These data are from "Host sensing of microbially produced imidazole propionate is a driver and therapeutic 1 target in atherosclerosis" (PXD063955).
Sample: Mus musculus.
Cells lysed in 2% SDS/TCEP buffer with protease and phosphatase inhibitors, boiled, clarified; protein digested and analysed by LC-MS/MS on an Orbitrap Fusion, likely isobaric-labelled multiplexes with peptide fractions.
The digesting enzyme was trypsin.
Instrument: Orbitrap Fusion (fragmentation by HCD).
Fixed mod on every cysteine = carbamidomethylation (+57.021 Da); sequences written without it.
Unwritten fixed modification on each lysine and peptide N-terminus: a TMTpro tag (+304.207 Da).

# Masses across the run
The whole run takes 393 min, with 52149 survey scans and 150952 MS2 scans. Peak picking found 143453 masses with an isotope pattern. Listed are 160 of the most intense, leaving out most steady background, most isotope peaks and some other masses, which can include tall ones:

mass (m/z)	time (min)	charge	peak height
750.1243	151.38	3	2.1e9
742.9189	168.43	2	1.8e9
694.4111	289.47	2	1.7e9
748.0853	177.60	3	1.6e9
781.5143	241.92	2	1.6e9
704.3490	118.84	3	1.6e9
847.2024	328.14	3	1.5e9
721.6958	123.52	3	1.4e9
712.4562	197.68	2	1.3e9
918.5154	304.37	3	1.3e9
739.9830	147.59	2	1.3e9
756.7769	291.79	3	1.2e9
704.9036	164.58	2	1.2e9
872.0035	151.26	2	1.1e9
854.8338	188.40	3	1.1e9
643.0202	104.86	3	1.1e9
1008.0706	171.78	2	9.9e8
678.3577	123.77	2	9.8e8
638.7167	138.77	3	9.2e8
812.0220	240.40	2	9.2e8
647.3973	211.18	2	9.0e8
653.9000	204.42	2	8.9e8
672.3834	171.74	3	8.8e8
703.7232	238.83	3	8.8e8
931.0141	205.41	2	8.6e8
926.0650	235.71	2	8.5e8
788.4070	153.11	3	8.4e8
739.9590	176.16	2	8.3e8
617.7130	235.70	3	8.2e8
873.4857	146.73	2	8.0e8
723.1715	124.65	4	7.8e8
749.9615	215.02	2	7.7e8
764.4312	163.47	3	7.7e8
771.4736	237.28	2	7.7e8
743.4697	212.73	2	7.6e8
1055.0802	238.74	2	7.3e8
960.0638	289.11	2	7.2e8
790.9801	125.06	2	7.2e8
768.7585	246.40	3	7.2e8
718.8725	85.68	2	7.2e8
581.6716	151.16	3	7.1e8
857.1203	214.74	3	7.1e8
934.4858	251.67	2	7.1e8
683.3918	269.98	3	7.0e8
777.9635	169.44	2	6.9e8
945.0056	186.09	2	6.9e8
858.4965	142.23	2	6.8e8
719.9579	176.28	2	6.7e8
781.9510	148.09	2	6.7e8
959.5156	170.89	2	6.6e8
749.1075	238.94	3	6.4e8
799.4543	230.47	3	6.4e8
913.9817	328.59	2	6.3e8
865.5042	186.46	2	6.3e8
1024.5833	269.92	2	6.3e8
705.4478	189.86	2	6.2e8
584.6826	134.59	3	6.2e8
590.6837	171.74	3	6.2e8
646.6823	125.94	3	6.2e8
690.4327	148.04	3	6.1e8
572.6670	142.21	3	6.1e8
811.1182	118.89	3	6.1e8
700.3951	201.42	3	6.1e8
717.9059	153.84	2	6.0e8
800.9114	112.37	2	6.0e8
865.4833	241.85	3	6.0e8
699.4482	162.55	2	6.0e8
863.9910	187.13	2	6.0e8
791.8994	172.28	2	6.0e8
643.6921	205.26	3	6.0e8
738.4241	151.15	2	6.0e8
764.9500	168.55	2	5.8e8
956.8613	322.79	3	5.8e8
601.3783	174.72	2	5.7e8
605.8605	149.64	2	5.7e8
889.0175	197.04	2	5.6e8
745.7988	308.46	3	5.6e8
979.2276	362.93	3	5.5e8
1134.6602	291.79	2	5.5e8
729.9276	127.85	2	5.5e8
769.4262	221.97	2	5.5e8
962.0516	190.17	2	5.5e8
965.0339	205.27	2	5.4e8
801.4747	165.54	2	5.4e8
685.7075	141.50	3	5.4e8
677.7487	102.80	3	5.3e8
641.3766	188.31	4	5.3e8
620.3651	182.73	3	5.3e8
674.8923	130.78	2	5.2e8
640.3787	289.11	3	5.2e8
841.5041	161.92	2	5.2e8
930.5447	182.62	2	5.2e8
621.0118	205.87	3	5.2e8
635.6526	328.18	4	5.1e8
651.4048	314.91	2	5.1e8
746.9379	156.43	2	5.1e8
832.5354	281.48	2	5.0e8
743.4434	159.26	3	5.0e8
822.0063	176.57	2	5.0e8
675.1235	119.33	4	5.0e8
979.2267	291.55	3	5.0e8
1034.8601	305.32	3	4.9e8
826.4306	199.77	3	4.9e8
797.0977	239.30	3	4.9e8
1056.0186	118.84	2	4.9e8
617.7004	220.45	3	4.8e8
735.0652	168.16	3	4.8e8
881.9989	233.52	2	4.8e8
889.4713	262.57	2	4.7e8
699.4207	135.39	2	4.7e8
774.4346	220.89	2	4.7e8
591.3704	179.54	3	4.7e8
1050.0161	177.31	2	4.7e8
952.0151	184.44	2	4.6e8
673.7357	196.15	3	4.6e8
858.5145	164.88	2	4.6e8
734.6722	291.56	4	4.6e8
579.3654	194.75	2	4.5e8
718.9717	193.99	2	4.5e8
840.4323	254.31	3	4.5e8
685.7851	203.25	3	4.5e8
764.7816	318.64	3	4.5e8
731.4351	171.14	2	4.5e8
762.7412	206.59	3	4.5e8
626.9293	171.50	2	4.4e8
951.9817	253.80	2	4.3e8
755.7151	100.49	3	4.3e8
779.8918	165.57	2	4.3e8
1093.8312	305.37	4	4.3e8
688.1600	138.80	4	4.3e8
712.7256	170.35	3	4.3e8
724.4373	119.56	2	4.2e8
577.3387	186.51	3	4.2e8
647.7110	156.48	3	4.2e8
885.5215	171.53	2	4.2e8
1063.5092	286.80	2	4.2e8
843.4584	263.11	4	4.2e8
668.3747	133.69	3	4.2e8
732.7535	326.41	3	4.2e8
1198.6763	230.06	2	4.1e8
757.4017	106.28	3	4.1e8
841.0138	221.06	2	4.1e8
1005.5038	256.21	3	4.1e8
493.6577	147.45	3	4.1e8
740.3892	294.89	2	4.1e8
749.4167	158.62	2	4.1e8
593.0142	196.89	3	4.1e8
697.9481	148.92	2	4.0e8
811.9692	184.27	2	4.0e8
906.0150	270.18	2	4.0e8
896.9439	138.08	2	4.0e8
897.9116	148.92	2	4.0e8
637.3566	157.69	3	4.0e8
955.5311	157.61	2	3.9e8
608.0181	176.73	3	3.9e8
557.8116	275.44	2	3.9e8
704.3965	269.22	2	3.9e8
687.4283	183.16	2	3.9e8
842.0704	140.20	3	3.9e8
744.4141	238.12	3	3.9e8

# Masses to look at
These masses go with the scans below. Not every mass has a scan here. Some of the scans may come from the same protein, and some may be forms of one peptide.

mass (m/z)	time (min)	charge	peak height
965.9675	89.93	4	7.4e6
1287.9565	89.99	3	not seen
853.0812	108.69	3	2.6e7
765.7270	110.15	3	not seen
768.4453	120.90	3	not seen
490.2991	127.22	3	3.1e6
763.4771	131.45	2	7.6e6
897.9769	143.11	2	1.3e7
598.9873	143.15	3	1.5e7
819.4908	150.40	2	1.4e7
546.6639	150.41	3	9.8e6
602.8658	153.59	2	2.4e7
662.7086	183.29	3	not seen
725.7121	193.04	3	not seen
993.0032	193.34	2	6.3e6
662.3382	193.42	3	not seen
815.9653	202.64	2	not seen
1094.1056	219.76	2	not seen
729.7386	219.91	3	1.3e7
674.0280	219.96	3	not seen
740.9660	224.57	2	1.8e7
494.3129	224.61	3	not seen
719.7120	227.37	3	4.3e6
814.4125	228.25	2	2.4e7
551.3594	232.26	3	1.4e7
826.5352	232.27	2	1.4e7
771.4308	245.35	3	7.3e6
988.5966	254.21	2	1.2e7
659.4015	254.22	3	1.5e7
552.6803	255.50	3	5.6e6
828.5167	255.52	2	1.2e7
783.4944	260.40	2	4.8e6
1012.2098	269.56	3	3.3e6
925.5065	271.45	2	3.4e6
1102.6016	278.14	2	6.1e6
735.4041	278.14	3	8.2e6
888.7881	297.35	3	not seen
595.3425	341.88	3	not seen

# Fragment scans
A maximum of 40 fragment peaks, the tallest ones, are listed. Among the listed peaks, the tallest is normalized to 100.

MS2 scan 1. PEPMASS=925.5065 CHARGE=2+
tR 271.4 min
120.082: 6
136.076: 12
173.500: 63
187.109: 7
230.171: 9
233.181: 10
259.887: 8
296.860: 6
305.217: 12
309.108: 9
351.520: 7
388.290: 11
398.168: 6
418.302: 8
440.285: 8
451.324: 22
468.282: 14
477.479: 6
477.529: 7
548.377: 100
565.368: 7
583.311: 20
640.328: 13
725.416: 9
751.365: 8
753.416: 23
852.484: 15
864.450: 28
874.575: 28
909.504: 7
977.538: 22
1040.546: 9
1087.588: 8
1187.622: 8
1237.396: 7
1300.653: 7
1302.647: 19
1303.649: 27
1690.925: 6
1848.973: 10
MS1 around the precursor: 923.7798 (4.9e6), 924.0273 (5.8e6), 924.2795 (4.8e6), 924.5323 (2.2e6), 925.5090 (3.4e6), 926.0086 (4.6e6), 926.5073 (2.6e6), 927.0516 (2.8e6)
Explained peaks:
* 451.324 = y1+
* 548.377 = y2+
* 468.282 = b1+
* 583.311 = b2+
* 640.328 = b3+
* 753.416 = b4+
* 852.484 = b5+
* 909.504 = b6+
* 1040.546 = b7+
* 1187.622 = b8+
* 1302.647 = b9+
* 440.285 = a1+
* 120.082 = imm. F
* 136.076 = imm. Y
* 305.217 = cleaved tag
* 1303.649 = b9+ iso1
Possible peptides:
#1 YDGLVGMFDPK (confident)
Probably mixed in: GMEELIPLVNK [z=2] - y2+ 565.368, b4+ 751.365, b5+ 864.450, y5+ 874.575, b6+ 977.538

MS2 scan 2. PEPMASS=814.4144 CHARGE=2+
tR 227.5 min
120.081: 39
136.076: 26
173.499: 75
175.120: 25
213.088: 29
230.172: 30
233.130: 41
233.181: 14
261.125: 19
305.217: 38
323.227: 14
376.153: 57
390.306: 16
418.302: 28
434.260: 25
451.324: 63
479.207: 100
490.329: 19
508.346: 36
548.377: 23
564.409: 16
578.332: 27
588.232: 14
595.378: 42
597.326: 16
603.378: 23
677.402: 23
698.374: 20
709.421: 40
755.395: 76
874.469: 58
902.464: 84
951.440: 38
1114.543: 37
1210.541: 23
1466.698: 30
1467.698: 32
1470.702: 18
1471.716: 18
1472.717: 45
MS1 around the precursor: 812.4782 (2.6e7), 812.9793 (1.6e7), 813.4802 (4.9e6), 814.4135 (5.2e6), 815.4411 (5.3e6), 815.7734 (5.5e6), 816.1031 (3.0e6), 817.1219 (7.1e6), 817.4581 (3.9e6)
Explained peaks:
* 175.120 = y1+
* 479.207 = y4+
* 951.440 = y8+
* 1210.541 = y10+
* 418.302 = b1+
* 578.332 = b2+
* 677.402 = b3+
* 390.306 = a1+
* 120.081 = imm. F
* 305.217 = cleaved tag
Possible peptides:
#1 LCVPLFDGSCR (confident)

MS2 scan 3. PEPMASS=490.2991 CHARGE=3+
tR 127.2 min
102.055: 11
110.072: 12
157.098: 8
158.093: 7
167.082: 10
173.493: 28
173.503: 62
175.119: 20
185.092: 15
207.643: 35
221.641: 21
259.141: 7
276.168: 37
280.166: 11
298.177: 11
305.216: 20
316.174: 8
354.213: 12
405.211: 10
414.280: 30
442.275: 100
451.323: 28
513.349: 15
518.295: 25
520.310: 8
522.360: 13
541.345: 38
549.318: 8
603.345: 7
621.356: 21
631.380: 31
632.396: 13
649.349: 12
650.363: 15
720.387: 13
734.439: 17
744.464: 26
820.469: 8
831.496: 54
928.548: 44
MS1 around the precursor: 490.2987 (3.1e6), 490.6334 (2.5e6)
Explained peaks:
* 175.119 = y1+
* 276.168 = y2+
* 405.211 = y3+
* 518.295 = y4+
* 631.380 = y5+
* 744.464 = y6+
* 831.496 = y7+
* 928.548 = y8+
* 442.275 = b1+
* 221.641 = b1++
* 541.345 = b2+
* 158.093 = y1-NH3+
* 259.141 = y2-NH3+
* 354.213 = b4-H2O++
* 414.280 = a1+
* 513.349 = a2+
* 157.098 = int(PS-CO)
* 167.082 = int(PS-H2O)
* 185.092 = int(PS)
* 280.166 = int(PSL-H2O)
* 298.177 = int(PSL)
* 102.055 = imm. E
* 110.072 = imm. H
* 305.216 = cleaved tag
Possible peptides:
#1 HVPSLILETR (confident)

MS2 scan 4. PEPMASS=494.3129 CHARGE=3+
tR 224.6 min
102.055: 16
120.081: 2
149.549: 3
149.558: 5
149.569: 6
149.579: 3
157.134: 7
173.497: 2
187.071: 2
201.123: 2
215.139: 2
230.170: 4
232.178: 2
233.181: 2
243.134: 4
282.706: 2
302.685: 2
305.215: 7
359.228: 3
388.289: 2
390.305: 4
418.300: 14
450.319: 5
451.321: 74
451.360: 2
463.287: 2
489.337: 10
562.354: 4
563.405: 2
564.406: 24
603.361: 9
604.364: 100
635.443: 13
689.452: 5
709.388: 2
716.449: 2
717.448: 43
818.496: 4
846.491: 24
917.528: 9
Explained peaks:
* 451.321 = y1+
* 564.406 = y2+
* 282.706 = y2++
* 635.443 = y3+
* 418.300 = b1+
* 489.337 = b2+
* 604.364 = b3+
* 717.448 = b4+
* 846.491 = b5+
* 917.528 = b6+
* 390.305 = a1+
* 689.452 = a4+
* 818.496 = a5+
* 187.071 = int(AD)
* 215.139 = int(LE-CO)
* 243.134 = int(LE)
* 102.055 = imm. E
* 305.215 = cleaved tag
Possible peptides:
#1 LADLEALK (possible)
#2 IADIEALK (possible)

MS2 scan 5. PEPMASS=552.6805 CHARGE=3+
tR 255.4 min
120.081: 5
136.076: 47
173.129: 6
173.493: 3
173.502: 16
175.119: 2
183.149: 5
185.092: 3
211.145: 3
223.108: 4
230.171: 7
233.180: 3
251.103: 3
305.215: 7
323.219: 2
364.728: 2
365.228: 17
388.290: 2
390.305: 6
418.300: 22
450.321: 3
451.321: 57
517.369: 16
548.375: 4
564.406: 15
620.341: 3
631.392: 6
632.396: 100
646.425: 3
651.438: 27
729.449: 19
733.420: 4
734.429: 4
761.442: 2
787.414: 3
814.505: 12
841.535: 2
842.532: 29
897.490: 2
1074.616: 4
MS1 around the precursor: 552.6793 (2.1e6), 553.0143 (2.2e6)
Explained peaks:
* 451.321 = y1+
* 564.406 = y2+
* 651.438 = y3+
* 814.505 = y4+
* 418.300 = b1+
* 517.369 = b2+
* 632.396 = b3+
* 729.449 = b4+
* 842.532 = b5+
* 1074.616 = b7-H2O+
* 390.305 = a1+
* 183.149 = int(PL-CO)
* 211.145 = int(PL)
* 223.108 = int(YS-CO)
* 251.103 = int(YS)
* 136.076 = imm. Y
* 305.215 = cleaved tag
Possible peptides:
#1 LVDPLYSIK (confident)

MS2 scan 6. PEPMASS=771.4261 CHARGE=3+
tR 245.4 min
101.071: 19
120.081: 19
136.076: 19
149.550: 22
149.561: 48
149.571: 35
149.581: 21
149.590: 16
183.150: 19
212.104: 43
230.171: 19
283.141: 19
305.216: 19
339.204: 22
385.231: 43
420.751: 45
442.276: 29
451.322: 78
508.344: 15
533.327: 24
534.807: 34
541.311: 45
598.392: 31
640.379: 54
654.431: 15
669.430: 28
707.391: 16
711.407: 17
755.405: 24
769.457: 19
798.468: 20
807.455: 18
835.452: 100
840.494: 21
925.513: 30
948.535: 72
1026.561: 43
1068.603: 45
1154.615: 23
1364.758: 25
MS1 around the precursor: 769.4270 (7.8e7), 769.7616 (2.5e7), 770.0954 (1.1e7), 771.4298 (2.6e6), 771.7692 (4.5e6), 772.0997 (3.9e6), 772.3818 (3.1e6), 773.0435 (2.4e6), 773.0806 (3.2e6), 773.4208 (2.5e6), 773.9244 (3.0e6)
Explained peaks:
* 541.311 = y5+
* 640.379 = y6+
* 755.405 = y7+
* 925.513 = y9+
* 1026.561 = y10+
* 1154.615 = y11+
* 1364.758 = y13+
* 533.327 = b2+
* 707.391 = b4+
* 835.452 = b5+
* 948.535 = b6+
* 807.455 = a5+
* 339.204 = int(QLP)
* 101.071 = imm. Q
* 305.216 = cleaved tag
Possible peptides:
#1 LDSSQLPLQTGLDVPATPR (probable)
Probably mixed in: HVLDALDPNAYEAFK [z=3] - y1+ 451.322, y2+ 598.392, b3+ 654.431, y3+ 669.430, b4+ 769.457, y4+ 798.468, b5+ 840.494, b7+ 1068.603

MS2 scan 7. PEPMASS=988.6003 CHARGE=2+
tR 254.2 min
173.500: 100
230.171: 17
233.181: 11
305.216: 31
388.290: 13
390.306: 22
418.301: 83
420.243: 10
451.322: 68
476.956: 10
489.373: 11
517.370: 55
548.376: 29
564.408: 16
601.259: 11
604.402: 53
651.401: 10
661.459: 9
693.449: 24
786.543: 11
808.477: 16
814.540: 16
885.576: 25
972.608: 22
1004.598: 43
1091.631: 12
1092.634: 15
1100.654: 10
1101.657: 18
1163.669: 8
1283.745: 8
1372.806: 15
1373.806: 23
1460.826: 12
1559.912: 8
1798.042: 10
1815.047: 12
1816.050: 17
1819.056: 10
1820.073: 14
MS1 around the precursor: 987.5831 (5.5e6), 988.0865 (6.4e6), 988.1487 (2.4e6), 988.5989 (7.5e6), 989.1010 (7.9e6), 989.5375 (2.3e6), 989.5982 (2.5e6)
Explained peaks:
* 451.322 = y1+
* 564.408 = y2+
* 693.449 = y3+
* 808.477 = y4+
* 1004.598 = y6+
* 1091.631 = y7+
* 1372.806 = y10+
* 418.301 = b1+
* 517.370 = b2+
* 604.402 = b3+
* 814.540 = b5+
* 885.576 = b6+
* 972.608 = b7+
* 390.306 = a1+
* 489.373 = a2+
* 786.543 = a5+
* 305.216 = cleaved tag
* 1092.634 = y7+ iso1
* 1373.806 = y10+ iso1
Possible peptides:
#1 LVSPLASPVDEIK (confident)

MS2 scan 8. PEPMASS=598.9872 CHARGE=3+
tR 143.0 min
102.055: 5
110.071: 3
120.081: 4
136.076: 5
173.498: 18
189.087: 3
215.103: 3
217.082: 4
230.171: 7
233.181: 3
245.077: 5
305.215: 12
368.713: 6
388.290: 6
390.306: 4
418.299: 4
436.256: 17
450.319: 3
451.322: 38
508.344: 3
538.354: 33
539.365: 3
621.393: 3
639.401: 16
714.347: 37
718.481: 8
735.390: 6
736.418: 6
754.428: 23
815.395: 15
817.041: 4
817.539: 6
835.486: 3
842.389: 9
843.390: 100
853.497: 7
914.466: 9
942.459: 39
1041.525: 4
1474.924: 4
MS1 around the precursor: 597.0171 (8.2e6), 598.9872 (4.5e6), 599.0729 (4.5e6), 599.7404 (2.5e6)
Explained peaks:
* 451.322 = y1+
* 538.354 = y2+
* 639.401 = y3+
* 754.428 = y4+
* 853.497 = y5+
* 436.256 = b1+
* 714.347 = b3+
* 843.390 = b4+
* 942.459 = b5+
* 1041.525 = b6+
* 621.393 = y3-H2O+
* 736.418 = y4-H2O+
* 368.713 = y4-H2O++
* 835.486 = y5-H2O+
* 815.395 = a4+
* 914.466 = a5+
* 189.087 = int(TS)
* 215.103 = int(VD)
* 217.082 = int(DT)
* 245.077 = int(DE)
* 102.055 = imm. E
* 136.076 = imm. Y
* 305.215 = cleaved tag
Possible peptides:
#1 MYDEVVDTSK (confident)

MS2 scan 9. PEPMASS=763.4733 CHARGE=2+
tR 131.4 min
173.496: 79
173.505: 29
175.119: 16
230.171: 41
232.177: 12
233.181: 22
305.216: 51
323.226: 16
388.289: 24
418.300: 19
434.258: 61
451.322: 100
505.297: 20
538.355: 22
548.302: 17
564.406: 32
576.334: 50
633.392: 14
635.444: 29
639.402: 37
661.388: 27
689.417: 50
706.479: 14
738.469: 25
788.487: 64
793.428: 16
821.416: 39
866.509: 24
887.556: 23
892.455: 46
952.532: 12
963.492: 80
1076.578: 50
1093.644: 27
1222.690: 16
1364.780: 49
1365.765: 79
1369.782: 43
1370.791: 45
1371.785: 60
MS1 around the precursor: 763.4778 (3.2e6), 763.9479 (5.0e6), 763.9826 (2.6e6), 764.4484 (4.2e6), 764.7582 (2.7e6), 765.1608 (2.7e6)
Explained peaks:
* 451.322 = y1+
* 538.355 = y2+
* 639.402 = y3+
* 738.469 = y4+
* 434.258 = b1+
* 505.297 = b2+
* 576.334 = b3+
* 689.417 = b4+
* 788.487 = b5+
* 887.556 = b6+
* 305.216 = cleaved tag
Possible peptides:
#1 EAALVVTSK (confident)

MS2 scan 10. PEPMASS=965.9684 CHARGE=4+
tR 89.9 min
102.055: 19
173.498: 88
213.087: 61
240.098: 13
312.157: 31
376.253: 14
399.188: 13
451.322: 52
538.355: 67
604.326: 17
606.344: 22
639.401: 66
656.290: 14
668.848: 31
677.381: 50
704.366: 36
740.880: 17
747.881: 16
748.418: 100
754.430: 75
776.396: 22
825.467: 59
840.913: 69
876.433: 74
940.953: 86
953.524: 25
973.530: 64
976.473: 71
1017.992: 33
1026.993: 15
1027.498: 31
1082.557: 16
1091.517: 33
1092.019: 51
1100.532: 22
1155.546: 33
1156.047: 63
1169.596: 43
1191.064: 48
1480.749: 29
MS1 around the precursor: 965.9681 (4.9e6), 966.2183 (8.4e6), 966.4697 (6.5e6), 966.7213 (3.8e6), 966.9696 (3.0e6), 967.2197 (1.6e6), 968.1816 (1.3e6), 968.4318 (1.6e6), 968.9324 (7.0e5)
Explained peaks:
* 451.322 = y1+
* 538.355 = y2+
* 639.401 = y3+
* 754.430 = y4+
* 825.467 = y5+
* 953.524 = y6+
* 1169.596 = y8+
* 1480.749 = y11+
* 740.880 = y11++
* 376.253 = b1+
* 606.344 = b3+
* 677.381 = b4+
* 748.418 = b5+
* 973.530 = b7+
* 604.326 = b9++
* 668.848 = b10++
* 704.366 = b11++
* 747.881 = b12++
* 776.396 = b13++
* 840.913 = b14++
* 876.433 = b15++
* 940.953 = b16++
* 976.473 = b17++
* 1026.993 = b18++
* 1091.517 = b19++
* 1155.546 = b20++
* 1191.064 = b21++
* 1017.992 = b18-H2O++
* 213.087 = int(PD)
* 312.157 = int(PDV)
* 399.188 = int(PDVS)
* 656.290 = int(PDVSEQ)
* 102.055 = imm. E
* 1027.498 = b18++ iso1
* 1092.019 = b19++ iso1
* 1156.047 = b20++ iso1
Possible peptides:
#1 ATEAAPQPHEASGEAEATEQAPDVSEQADTSK (confident)

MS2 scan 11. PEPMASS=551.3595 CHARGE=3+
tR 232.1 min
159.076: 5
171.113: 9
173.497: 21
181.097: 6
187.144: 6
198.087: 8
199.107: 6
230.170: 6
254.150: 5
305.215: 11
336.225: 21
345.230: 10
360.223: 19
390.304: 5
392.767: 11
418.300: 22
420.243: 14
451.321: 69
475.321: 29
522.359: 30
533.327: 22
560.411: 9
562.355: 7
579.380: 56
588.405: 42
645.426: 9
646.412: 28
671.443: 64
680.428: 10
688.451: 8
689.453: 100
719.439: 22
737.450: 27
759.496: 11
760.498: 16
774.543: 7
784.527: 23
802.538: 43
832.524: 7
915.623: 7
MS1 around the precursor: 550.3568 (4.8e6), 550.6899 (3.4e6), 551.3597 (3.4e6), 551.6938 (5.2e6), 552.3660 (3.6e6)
Explained peaks:
* 451.321 = y1+
* 522.359 = y2+
* 579.380 = y3+
* 680.428 = y4+
* 737.450 = y5+
* 418.300 = b1+
* 475.321 = b2+
* 588.405 = b3+
* 689.453 = b4+
* 802.538 = b5+
* 915.623 = b6+
* 562.355 = y3-NH3+
* 719.439 = y5-H2O+
* 360.223 = y5-H2O++
* 832.524 = y6-H2O+
* 671.443 = b4-H2O+
* 784.527 = b5-H2O+
* 390.304 = a1+
* 560.411 = a3+
* 774.543 = a5+
* 159.076 = int(GT)
* 171.113 = int(GI)
* 305.215 = cleaved tag
Possible peptides:
#1 IGITILGTGAK (confident)

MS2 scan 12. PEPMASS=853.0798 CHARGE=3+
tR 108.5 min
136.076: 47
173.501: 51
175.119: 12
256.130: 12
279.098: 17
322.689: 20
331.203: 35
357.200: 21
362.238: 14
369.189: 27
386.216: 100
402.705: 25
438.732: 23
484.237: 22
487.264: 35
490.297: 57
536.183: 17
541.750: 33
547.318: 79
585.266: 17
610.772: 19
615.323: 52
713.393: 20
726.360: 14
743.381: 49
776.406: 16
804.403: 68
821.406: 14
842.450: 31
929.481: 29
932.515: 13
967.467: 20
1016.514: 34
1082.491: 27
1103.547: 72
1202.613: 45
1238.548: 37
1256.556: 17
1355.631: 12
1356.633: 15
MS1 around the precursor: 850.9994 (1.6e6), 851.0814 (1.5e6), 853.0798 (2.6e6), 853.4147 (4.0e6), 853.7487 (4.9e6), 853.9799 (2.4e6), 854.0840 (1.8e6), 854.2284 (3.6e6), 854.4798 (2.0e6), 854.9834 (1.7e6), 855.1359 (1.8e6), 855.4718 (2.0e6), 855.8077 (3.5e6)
Explained peaks:
* 175.119 = y1+
* 386.216 = y4+
* 487.264 = y5+
* 615.323 = y7+
* 743.381 = y8+
* 842.450 = y9+
* 929.481 = y10+
* 1016.514 = y11+
* 1103.547 = y12+
* 1202.613 = y13+
* 362.238 = b1+
* 490.297 = b2+
* 547.318 = b3+
* 804.403 = b5+
* 967.467 = b6+
* 1082.491 = b7+
* 1256.556 = b9+
* 1355.631 = b10+
* 369.189 = y4-NH3+
* 726.360 = y8-NH3+
* 1238.548 = b9-H2O+
* 776.406 = a5+
* 256.130 = int(TPG)
* 279.098 = int(YD)
* 536.183 = int(PCYD)
* 136.076 = imm. Y
* 1356.633 = b10+ iso1
Possible peptides:
#1 GQGPCYDSSVVSSSVQGATPGGR (confident)

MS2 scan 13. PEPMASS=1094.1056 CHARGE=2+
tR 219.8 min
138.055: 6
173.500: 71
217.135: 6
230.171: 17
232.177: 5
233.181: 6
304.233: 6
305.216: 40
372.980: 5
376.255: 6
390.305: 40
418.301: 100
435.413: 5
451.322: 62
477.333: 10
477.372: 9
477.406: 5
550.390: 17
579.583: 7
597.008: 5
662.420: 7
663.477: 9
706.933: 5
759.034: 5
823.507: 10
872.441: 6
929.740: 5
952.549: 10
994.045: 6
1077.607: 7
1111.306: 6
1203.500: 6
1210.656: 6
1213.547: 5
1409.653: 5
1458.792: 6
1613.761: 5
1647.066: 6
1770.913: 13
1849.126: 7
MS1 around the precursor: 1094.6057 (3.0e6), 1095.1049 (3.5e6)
Explained peaks:
* 451.322 = y1+
* 550.390 = y2+
* 663.477 = y3+
* 823.507 = y4+
* 952.549 = y5+
* 418.301 = b1+
* 662.420 = b3+
* 390.305 = a1+
* 305.216 = cleaved tag
Possible peptides:
#1 LPFTNTEQECLVK (confident)

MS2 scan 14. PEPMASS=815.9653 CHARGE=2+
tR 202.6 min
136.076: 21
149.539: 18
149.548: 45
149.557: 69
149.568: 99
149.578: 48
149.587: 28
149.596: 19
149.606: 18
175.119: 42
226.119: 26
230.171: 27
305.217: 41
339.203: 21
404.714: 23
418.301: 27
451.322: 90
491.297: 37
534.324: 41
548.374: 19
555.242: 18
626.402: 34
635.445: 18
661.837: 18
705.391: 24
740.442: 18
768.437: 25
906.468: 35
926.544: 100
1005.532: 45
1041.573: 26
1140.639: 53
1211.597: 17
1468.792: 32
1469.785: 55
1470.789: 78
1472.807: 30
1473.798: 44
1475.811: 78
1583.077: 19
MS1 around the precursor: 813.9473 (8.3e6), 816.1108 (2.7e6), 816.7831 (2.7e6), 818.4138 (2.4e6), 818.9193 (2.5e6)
Explained peaks:
* 175.119 = y1+
* 626.402 = y5+
* 926.544 = y8+
* 1041.573 = y9+
* 1140.639 = y10+
* 491.297 = b1+
* 705.391 = b3+
* 906.468 = b5+
* 1005.532 = b6+
* 339.203 = int(PQI)
* 305.217 = cleaved tag
Possible peptides:
#1 WVDSNVPQIIR (confident)

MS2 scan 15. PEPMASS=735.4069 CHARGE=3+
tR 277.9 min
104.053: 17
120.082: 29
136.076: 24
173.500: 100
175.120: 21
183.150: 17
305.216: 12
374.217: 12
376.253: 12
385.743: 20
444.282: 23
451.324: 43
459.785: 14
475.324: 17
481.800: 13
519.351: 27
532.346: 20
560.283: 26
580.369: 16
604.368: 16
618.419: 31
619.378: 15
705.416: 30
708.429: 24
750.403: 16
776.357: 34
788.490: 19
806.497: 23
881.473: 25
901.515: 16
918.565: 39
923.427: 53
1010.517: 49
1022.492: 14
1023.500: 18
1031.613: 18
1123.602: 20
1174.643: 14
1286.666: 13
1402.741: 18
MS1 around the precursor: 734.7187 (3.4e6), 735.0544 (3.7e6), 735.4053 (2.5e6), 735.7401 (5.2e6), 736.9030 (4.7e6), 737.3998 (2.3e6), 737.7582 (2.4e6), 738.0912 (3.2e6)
Explained peaks:
* 451.324 = y1+
* 580.369 = y2+
* 708.429 = y4+
* 918.565 = y6+
* 459.785 = y6++
* 532.346 = b2+
* 619.378 = b3+
* 881.473 = b5+
* 1010.517 = b6+
* 1123.602 = b7+
* 1286.666 = b8+
* 120.082 = imm. F
* 136.076 = imm. Y
* 305.216 = cleaved tag
Possible peptides:
#1 NLSFDELYPLGAEK (confident)
Probably mixed in: TLVSTVGSMVFSEGEAQR [z=3] - y1+ 175.120, y3+ 374.217, b2+ 519.351, y5+ 560.283, b3+ 618.419, y7+ 776.357, b5+ 806.497, y8+ 923.427, y9+ 1022.492

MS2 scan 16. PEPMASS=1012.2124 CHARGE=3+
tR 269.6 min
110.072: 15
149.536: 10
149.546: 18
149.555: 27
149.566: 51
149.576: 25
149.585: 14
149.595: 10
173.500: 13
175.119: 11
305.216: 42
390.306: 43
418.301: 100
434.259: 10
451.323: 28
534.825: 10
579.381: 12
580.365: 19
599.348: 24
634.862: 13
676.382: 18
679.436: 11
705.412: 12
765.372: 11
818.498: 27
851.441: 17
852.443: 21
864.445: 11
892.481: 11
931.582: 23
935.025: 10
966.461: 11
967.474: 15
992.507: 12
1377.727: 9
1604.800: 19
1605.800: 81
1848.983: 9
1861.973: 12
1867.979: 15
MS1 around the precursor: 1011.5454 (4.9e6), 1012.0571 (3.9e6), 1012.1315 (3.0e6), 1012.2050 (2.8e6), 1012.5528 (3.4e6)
Explained peaks: -
Possible peptides: none found

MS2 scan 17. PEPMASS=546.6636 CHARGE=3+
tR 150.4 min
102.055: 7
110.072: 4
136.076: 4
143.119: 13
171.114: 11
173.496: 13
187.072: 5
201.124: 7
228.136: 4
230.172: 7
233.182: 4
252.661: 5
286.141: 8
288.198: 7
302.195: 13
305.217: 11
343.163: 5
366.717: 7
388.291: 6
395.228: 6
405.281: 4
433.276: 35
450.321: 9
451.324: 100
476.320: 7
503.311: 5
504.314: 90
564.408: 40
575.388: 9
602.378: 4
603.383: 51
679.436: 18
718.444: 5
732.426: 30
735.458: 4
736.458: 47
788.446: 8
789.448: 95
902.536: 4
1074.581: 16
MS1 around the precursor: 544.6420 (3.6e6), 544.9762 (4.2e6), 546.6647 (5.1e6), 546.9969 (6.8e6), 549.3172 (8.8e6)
Explained peaks:
* 451.324 = y1+
* 564.408 = y2+
* 679.436 = y3+
* 736.458 = y4+
* 433.276 = b1+
* 504.314 = b2+
* 603.383 = b3+
* 732.426 = b4+
* 789.448 = b5+
* 902.536 = b6+
* 1074.581 = b8+
* 718.444 = y4-H2O+
* 405.281 = a1+
* 476.320 = a2+
* 575.388 = a3+
* 143.119 = int(AV-CO)
* 171.114 = int(AV)
* 187.072 = int(EG)
* 228.136 = int(GLG)
* 286.141 = int(VEG)
* 343.163 = int(GLGD)
* 102.055 = imm. E
* 305.217 = cleaved tag
Possible peptides:
#1 QAVEGLGDLK (confident)

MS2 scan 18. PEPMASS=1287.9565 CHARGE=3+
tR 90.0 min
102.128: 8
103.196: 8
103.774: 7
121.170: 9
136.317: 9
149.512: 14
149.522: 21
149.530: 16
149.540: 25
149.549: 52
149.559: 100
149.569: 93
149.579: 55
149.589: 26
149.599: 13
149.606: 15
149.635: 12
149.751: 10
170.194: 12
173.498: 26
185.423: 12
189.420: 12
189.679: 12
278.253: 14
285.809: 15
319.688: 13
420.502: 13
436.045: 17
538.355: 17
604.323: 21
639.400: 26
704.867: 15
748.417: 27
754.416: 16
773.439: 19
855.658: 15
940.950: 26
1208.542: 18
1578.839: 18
Explained peaks:
* 538.355 = y2+
* 639.400 = y3+
* 748.417 = b5+
* 604.323 = b9++
* 940.950 = b16++
Possible peptides:
#1 ATEAAPQPHEASGEAEATEQAPDVSEQADTSK at M+1 (possible)

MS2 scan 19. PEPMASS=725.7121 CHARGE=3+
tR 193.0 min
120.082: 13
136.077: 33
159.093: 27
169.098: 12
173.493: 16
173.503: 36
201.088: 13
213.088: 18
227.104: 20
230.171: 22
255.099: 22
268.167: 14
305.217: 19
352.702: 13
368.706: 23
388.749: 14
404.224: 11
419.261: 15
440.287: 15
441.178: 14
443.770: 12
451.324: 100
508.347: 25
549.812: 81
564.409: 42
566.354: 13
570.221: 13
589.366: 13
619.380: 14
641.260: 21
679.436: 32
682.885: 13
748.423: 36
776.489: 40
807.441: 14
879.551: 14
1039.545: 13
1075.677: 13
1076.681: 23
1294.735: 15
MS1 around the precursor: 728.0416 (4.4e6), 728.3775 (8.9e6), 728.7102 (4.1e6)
Explained peaks:
* 451.324 = y1+
* 508.347 = y2+
* 419.261 = b1+
* 589.366 = b3+
* 807.441 = b5+
* 619.380 = y3-H2O+
* 748.423 = y4-H2O+
* 159.093 = imm. W
* 305.217 = cleaved tag
Possible peptides:
#1 NLGM[+15.9949]AVEAWDEEGK at M+2 (likely)

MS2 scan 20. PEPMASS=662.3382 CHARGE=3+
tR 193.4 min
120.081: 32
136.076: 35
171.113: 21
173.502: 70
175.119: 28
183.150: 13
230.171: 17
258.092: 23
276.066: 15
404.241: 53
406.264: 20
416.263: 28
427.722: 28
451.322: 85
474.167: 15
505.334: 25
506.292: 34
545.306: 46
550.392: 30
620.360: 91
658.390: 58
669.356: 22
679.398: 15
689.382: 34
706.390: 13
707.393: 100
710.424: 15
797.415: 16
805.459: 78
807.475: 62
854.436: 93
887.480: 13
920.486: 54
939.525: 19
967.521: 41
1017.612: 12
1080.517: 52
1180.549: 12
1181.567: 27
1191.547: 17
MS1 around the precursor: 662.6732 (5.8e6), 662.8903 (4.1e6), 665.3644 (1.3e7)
Explained peaks:
* 175.119 = y1+
* 416.263 = y3+
* 545.306 = y4+
* 658.390 = y5+
* 805.459 = y6+
* 920.486 = y7+
* 1080.517 = y8+
* 1181.567 = y9+
* 406.264 = b1+
* 505.334 = b2+
* 620.360 = b3+
* 707.393 = b4+
* 1180.549 = b8+
* 689.382 = b4-H2O+
* 887.480 = b6-H2O+
* 679.398 = a4+
* 276.066 = int(CD)
* 474.167 = int(PTCD)
* 120.081 = imm. F
Possible peptides:
#1 TVDSPTCDFLELQR (confident)

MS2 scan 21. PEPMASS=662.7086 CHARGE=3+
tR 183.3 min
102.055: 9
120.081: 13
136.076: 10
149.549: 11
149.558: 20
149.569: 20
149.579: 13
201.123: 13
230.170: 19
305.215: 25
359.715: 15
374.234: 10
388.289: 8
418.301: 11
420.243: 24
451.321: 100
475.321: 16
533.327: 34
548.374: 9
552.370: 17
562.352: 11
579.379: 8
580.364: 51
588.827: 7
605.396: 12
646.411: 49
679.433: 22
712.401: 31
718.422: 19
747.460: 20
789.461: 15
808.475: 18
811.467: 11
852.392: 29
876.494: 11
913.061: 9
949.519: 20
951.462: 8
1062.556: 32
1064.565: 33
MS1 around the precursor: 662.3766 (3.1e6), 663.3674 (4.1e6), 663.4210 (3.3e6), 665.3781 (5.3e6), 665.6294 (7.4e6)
Explained peaks:
* 451.321 = y1+
* 552.370 = y2+
* 712.401 = y3+
* 811.467 = y4+
* 475.321 = b2+
* 718.422 = b4+
* 789.461 = b5+
* 876.494 = b6+
* 1062.556 = b8+
* 102.055 = imm. E
* 305.215 = cleaved tag
Possible peptides:
#1 AVWGASGELVCTK (confident)

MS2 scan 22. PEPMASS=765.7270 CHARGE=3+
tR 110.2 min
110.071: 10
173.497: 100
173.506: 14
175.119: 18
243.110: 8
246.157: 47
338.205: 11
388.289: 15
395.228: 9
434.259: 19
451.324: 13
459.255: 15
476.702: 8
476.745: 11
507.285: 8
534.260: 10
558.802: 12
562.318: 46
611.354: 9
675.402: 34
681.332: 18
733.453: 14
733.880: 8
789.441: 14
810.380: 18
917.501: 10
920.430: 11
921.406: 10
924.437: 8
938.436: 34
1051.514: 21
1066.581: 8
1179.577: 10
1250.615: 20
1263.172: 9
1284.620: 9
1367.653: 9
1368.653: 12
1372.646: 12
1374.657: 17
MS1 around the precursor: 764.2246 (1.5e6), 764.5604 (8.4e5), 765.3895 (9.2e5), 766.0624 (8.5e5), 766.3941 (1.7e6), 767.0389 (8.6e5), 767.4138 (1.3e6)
Explained peaks:
* 175.119 = y1+
* 534.260 = y5+
* 681.332 = y6+
* 810.380 = y7+
* 938.436 = y8+
* 1051.514 = y9+
* 1179.577 = y10+
* 1250.615 = y11+
* 434.259 = b1+
* 562.318 = b2+
* 675.402 = b3+
* 789.441 = b4+
* 917.501 = b5+
* 920.430 = y8-H2O+
* 921.406 = y8-NH3+
* 243.110 = int(NQ)
Possible peptides:
#1 EQINQQAQLQEFGQSSR (confident)

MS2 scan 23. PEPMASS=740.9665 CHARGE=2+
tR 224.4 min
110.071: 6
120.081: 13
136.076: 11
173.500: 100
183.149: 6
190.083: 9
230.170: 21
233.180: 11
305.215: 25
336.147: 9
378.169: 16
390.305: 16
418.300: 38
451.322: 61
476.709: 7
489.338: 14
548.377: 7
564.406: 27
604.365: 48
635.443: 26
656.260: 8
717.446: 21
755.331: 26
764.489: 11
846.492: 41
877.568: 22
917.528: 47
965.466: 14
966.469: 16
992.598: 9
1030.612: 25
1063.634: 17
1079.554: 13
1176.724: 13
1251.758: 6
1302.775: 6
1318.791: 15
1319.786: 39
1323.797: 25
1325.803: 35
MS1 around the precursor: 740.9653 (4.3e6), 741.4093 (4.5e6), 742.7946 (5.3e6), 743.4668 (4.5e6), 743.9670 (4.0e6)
Explained peaks:
* 451.322 = y1+
* 564.406 = y2+
* 635.443 = y3+
* 764.489 = y4+
* 877.568 = y5+
* 992.598 = y6+
* 1063.634 = y7+
* 418.300 = b1+
* 489.338 = b2+
* 604.365 = b3+
* 717.446 = b4+
* 846.492 = b5+
* 917.528 = b6+
* 1030.612 = b7+
* 390.305 = a1+
* 305.215 = cleaved tag
Possible peptides:
#1 LADLEALK (possible)
#2 IADIEALK (possible)

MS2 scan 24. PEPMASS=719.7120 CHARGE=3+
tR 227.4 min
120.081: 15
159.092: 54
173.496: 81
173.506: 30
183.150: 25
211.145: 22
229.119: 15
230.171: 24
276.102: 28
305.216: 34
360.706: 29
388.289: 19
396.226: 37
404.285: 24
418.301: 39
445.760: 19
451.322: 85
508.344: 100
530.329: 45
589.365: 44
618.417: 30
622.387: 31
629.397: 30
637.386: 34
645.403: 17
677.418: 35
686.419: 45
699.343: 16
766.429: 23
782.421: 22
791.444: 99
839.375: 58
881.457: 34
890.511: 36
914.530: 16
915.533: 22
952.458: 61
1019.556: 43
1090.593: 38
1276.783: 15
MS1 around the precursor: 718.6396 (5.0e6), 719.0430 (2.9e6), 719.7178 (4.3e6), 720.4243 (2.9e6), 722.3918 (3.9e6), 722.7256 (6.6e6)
Explained peaks:
* 451.322 = y1+
* 508.344 = y2+
* 637.386 = y3+
* 766.429 = y4+
* 881.457 = y5+
* 589.365 = b3+
* 791.444 = b5+
* 890.511 = b6+
* 1019.556 = b7+
* 1090.593 = b8+
* 229.119 = int(VE)
* 159.092 = imm. W
* 305.216 = cleaved tag
Possible peptides:
#1 NLGMAVEAWDEEGK (confident)
Probably mixed in: GPAVGIDLGTTYSCVGVFQHGK [z=4] - b3+ 530.329, b4+ 629.397, y3+ 645.403, b5+ 686.419, b7+ 914.530

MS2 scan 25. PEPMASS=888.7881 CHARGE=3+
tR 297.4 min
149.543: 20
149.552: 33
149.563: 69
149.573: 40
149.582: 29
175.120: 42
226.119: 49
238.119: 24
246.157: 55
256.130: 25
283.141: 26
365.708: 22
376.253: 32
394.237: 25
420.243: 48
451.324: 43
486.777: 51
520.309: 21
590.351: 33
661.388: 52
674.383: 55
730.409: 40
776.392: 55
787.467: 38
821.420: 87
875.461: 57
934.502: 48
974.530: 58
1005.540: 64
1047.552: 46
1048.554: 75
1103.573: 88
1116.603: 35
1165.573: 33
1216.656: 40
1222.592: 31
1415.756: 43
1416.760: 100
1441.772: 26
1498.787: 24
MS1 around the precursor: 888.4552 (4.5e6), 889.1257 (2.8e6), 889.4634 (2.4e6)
Explained peaks:
* 175.120 = y1+
* 776.392 = y7+
* 875.461 = y8+
* 974.530 = y9+
* 1103.573 = y10+
* 1216.656 = y11+
* 1441.772 = y13+
* 1498.787 = y14+
* 420.243 = b1+
* 590.351 = b3+
* 661.388 = b4+
* 821.420 = b5+
* 934.502 = b6+
* 1005.540 = b7+
* 1165.573 = b8+
* 1222.592 = b9+
* 226.119 = int(PQ)
* 283.141 = int(GPQ)
Possible peptides:
#1 N[+0.9840]GLACLACGPQLEVVNSLTGER at M+1 (probable)

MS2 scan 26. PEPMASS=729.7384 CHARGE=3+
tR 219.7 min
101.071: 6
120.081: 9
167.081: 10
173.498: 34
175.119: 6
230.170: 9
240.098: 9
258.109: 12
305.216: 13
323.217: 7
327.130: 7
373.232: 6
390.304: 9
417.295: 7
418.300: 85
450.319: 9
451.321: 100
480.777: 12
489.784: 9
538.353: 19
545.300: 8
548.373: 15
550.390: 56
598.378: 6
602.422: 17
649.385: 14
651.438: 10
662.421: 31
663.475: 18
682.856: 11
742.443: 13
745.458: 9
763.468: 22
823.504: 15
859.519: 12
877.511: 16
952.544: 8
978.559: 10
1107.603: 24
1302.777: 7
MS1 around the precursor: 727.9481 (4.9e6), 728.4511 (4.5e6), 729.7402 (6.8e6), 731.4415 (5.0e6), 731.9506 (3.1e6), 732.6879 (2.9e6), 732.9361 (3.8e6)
The same neutral mass as scan 13, at another charge and at about the same time. Shared peaks include that scan's b1+, b3+, y1+, y2+, y3+, y4+ and y5+.
Explained peaks:
* 451.321 = y1+
* 550.390 = y2+
* 663.475 = y3+
* 823.504 = y4+
* 952.544 = y5+
* 418.300 = b1+
* 662.421 = b3+
* 763.468 = b4+
* 877.511 = b5+
* 978.559 = b6+
* 1107.603 = b7+
* 745.458 = b4-H2O+
* 390.304 = a1+
* 240.098 = int(EQ-H2O)
* 258.109 = int(EQ)
* 101.071 = imm. Q
* 120.081 = imm. F
* 305.216 = cleaved tag
Possible peptides:
#1 LPFTNTEQECLVK (confident)

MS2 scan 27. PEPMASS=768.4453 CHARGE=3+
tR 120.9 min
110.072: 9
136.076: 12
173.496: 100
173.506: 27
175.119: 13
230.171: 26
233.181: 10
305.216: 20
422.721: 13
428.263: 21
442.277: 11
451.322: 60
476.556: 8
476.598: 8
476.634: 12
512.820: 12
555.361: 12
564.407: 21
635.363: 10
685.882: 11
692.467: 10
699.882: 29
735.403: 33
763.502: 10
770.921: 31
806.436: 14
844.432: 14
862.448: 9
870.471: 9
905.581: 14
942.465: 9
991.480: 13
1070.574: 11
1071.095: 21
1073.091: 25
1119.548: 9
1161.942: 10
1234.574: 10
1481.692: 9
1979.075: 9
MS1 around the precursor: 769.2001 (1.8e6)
Explained peaks:
* 451.322 = y1+
* 564.407 = y2+
* 692.467 = y3+
* 763.502 = y4+
* 905.581 = y6+
* 512.820 = b4++
* 635.363 = b6++
* 699.882 = b7++
* 735.403 = b8++
* 770.921 = b9++
* 806.436 = b10++
* 870.471 = b11++
* 305.216 = cleaved tag
Possible peptides:
#1 SKAENMEAAAQLK (confident)

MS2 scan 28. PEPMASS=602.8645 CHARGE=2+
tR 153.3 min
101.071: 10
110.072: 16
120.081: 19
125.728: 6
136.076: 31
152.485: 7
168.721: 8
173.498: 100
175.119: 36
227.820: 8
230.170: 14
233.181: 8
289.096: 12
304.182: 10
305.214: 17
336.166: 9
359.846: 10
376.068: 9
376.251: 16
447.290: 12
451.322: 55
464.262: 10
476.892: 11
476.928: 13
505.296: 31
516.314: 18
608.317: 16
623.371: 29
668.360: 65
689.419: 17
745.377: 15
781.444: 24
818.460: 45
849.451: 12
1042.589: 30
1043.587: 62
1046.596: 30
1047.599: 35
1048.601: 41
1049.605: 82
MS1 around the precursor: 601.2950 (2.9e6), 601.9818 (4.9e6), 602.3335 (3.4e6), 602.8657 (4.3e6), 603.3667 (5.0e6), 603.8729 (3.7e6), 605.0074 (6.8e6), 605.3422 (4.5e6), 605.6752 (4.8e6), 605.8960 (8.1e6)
Explained peaks:
* 175.119 = y1+
* 516.314 = y4+
* 376.251 = b1+
* 447.290 = b2+
* 689.419 = b4+
* 818.460 = b5+
* 305.214 = cleaved tag
Possible peptides:
#1 AALEELVR (likely)

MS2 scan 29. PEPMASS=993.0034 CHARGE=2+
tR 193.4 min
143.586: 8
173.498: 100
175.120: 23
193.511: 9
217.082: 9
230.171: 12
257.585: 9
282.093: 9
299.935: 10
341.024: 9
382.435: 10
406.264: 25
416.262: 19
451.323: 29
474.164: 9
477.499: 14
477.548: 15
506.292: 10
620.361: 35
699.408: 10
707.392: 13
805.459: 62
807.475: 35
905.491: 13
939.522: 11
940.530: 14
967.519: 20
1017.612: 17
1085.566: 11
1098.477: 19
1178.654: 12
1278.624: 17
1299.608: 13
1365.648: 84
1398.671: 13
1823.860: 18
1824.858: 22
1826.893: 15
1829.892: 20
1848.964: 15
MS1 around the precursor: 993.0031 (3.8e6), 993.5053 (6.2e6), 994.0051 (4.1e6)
Same neutral mass as scan 20, at another charge and at about the same time. Shared peaks include that scan's b1+, b3+, b4+, y1+, y3+ and y6+.
Explained peaks:
* 175.120 = y1+
* 416.262 = y3+
* 805.459 = y6+
* 1278.624 = y10+
* 1365.648 = y11+
* 406.264 = b1+
* 620.361 = b3+
* 707.392 = b4+
* 905.491 = b6+
* 474.164 = int(PTCD)
Possible peptides:
#1 TVDSPTCDFLELQR (confident)

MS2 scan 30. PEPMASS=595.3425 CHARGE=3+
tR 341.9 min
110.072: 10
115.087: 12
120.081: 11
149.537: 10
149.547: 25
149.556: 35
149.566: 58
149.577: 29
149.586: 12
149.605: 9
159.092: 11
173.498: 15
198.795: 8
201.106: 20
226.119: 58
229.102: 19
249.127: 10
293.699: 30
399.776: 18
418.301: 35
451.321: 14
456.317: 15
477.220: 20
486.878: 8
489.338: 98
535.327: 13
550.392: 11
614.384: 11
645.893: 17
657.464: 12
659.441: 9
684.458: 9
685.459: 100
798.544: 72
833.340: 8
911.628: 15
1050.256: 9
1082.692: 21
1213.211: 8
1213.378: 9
Explained peaks:
* 249.127 = y2+
* 477.220 = y4+
* 418.301 = b1+
* 489.338 = b2+
* 685.459 = b4+
* 798.544 = b5+
* 911.628 = b6+
* 1082.692 = b8+
* 657.464 = a4+
* 201.106 = int(PM-CO)
* 226.119 = int(PQ)
* 229.102 = int(PM)
Possible peptides:
#1 LAPVLLGNPQPMVM (confident)

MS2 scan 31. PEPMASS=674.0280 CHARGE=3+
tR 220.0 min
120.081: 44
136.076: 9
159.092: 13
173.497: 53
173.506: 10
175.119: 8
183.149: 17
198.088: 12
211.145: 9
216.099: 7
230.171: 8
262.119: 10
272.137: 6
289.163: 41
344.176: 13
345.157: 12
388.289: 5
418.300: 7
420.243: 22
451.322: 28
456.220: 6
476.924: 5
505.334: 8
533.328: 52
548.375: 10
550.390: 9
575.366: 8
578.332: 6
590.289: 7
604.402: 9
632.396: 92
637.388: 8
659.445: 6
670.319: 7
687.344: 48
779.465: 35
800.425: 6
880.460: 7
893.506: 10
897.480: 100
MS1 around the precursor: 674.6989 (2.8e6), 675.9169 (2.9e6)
Explained peaks:
* 175.119 = y1+
* 289.163 = y2+
* 590.289 = y5+
* 687.344 = y6+
* 344.176 = y6++
* 800.425 = y7+
* 897.480 = y8+
* 420.243 = b1+
* 533.328 = b2+
* 632.396 = b3+
* 779.465 = b4+
* 893.506 = b5+
* 272.137 = y2-NH3+
* 670.319 = y6-NH3+
* 880.460 = y8-NH3+
* 505.334 = a2+
* 604.402 = a3+
* 183.149 = int(PL-CO)
* 198.088 = int(NT-H2O)
* 211.145 = int(PL)
* 216.099 = int(NT)
* 262.119 = int(FN)
* 120.081 = imm. F
Possible peptides:
#1 DLVFNTEPLPSVDNR (confident)

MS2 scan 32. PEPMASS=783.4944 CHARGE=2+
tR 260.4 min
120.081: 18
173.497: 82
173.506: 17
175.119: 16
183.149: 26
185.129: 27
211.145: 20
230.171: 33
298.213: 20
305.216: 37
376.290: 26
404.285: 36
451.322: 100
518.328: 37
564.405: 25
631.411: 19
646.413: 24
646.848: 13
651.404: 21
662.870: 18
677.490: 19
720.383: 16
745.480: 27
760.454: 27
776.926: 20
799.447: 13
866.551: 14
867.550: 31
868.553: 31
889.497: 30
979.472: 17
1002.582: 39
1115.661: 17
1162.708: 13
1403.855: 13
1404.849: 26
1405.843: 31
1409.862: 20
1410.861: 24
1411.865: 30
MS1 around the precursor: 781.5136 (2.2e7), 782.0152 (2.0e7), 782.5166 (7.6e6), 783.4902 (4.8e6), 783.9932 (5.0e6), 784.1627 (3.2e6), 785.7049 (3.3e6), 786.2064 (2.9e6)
Explained peaks:
* 451.322 = y1+
* 564.405 = y2+
* 677.490 = y3+
* 1162.708 = y7+
* 404.285 = b1+
* 518.328 = b2+
* 631.411 = b3+
* 760.454 = b4+
* 889.497 = b5+
* 1002.582 = b6+
* 1115.661 = b7+
* 376.290 = a1+
* 305.216 = cleaved tag
Possible peptides:
#1 VNIEELLK (confident)

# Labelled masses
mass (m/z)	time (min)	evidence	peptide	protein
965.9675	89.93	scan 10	ATEAAPQPHEASGEAEATEQAPDVSEQADTSK	Ccar2
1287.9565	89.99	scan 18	ATEAAPQPHEASGEAEATEQAPDVSEQADTSK at M+1 (uncertain)	Ccar2, if the peptide is right
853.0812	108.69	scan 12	GQGPCYDSSVVSSSVQGATPGGR	env
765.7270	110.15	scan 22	EQINQQAQLQEFGQSSR	Usp34
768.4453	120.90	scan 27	SKAENMEAAAQLK	Ahctf1
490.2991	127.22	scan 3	HVPSLILETR	Aacs
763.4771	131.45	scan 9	EAALVVTSK	Ahctf1
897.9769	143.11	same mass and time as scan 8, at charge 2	MYDEVVDTSK	Aacs
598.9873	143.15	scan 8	MYDEVVDTSK	Aacs
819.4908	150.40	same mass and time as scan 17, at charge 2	QAVEGLGDLK	Hars1
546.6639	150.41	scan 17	QAVEGLGDLK	Hars1
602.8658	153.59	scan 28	AALEELVR (uncertain)	Hars1, if the peptide is right
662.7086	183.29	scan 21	AVWGASGELVCTK	Aacs
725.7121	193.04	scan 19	NLGM[+15.9949]AVEAWDEEGK at M+2 (uncertain)	Aacs, if the peptide is right
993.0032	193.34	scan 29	TVDSPTCDFLELQR	Ccar2
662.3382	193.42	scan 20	TVDSPTCDFLELQR	Ccar2
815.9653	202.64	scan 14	WVDSNVPQIIR	Anapc1
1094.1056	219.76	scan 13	LPFTNTEQECLVK	Ahctf1
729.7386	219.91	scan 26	LPFTNTEQECLVK	Ahctf1
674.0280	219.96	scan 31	DLVFNTEPLPSVDNR	Usp34
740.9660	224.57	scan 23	LADLEALK (I or L uncertain)	Usp34 (or a close relative)
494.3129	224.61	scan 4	LADLEALK (I or L uncertain)	Usp34 (or a close relative)
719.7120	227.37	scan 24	NLGMAVEAWDEEGK	Aacs
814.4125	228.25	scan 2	LCVPLFDGSCR	Ahctf1
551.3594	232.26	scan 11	IGITILGTGAK	Aacs
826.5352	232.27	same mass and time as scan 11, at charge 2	IGITILGTGAK	Aacs
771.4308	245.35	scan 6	LDSSQLPLQTGLDVPATPR	Ahctf1
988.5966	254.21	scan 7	LVSPLASPVDEIK	Ahctf1
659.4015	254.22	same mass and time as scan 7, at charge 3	LVSPLASPVDEIK	Ahctf1
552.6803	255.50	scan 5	LVDPLYSIK	Gnpda1
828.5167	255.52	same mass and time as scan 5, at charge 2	LVDPLYSIK	Gnpda1
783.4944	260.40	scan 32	VNIEELLK	Ahctf1
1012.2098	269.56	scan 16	unassigned	-
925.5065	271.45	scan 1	YDGLVGMFDPK	Hars1
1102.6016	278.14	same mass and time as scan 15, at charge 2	NLSFDELYPLGAEK	Ahctf1
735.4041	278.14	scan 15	NLSFDELYPLGAEK	Ahctf1
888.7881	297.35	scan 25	N[+0.9840]GLACLACGPQLEVVNSLTGER at M+1	Ahctf1
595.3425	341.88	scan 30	LAPVLLGNPQPMVM	Anapc1

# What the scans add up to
- Scans 1 and 17: 2 peptides of Histidine--tRNA ligase, cytoplasmic (Hars1, Q61035). These scans cover residues 294-303 and 363-373 of its 509 residues. Scan 28 may belong here too.
- Scans 2, 6, 7, 9, 13, 15, 25, 26, 27 and 32: 9 peptides of Protein ELYS (Ahctf1, Q8CJF7). These scans cover residues 43-64, 601-611, 903-910, 928-940, 1539-1552, 1938-1956, 2014-2022, 2107-2119 and 2196-2208 of its 2243 residues.
- Scans 3, 8, 11, 21 and 24: 5 peptides of Acetoacetyl-CoA synthetase (Aacs, Q9D2R0). These scans cover residues 76-85, 373-383, 463-489 and 615-624 of its 672 residues. Scan 19 may belong here too.
- Scans 4, 22, 23 and 31: 3 peptides of Ubiquitin carboxyl-terminal hydrolase 34 (Usp34, Q6ZQ93). These scans cover residues 614-621, 700-714 and 1288-1304 of its 3582 residues. 1 of the peptides could also come from a close relative.
- Scans 10, 20 and 29: 2 peptides of Cell cycle and apoptosis regulator protein 2 (Ccar2, Q8VDP4). These scans cover residues 232-245 and 447-478 of its 922 residues. Scan 18 may belong here too.
- Scans 14 and 30: 2 peptides of Anaphase-promoting complex subunit 1 (Anapc1, P53995). These scans cover residues 1425-1435 and 1931-1944 of its 1944 residues.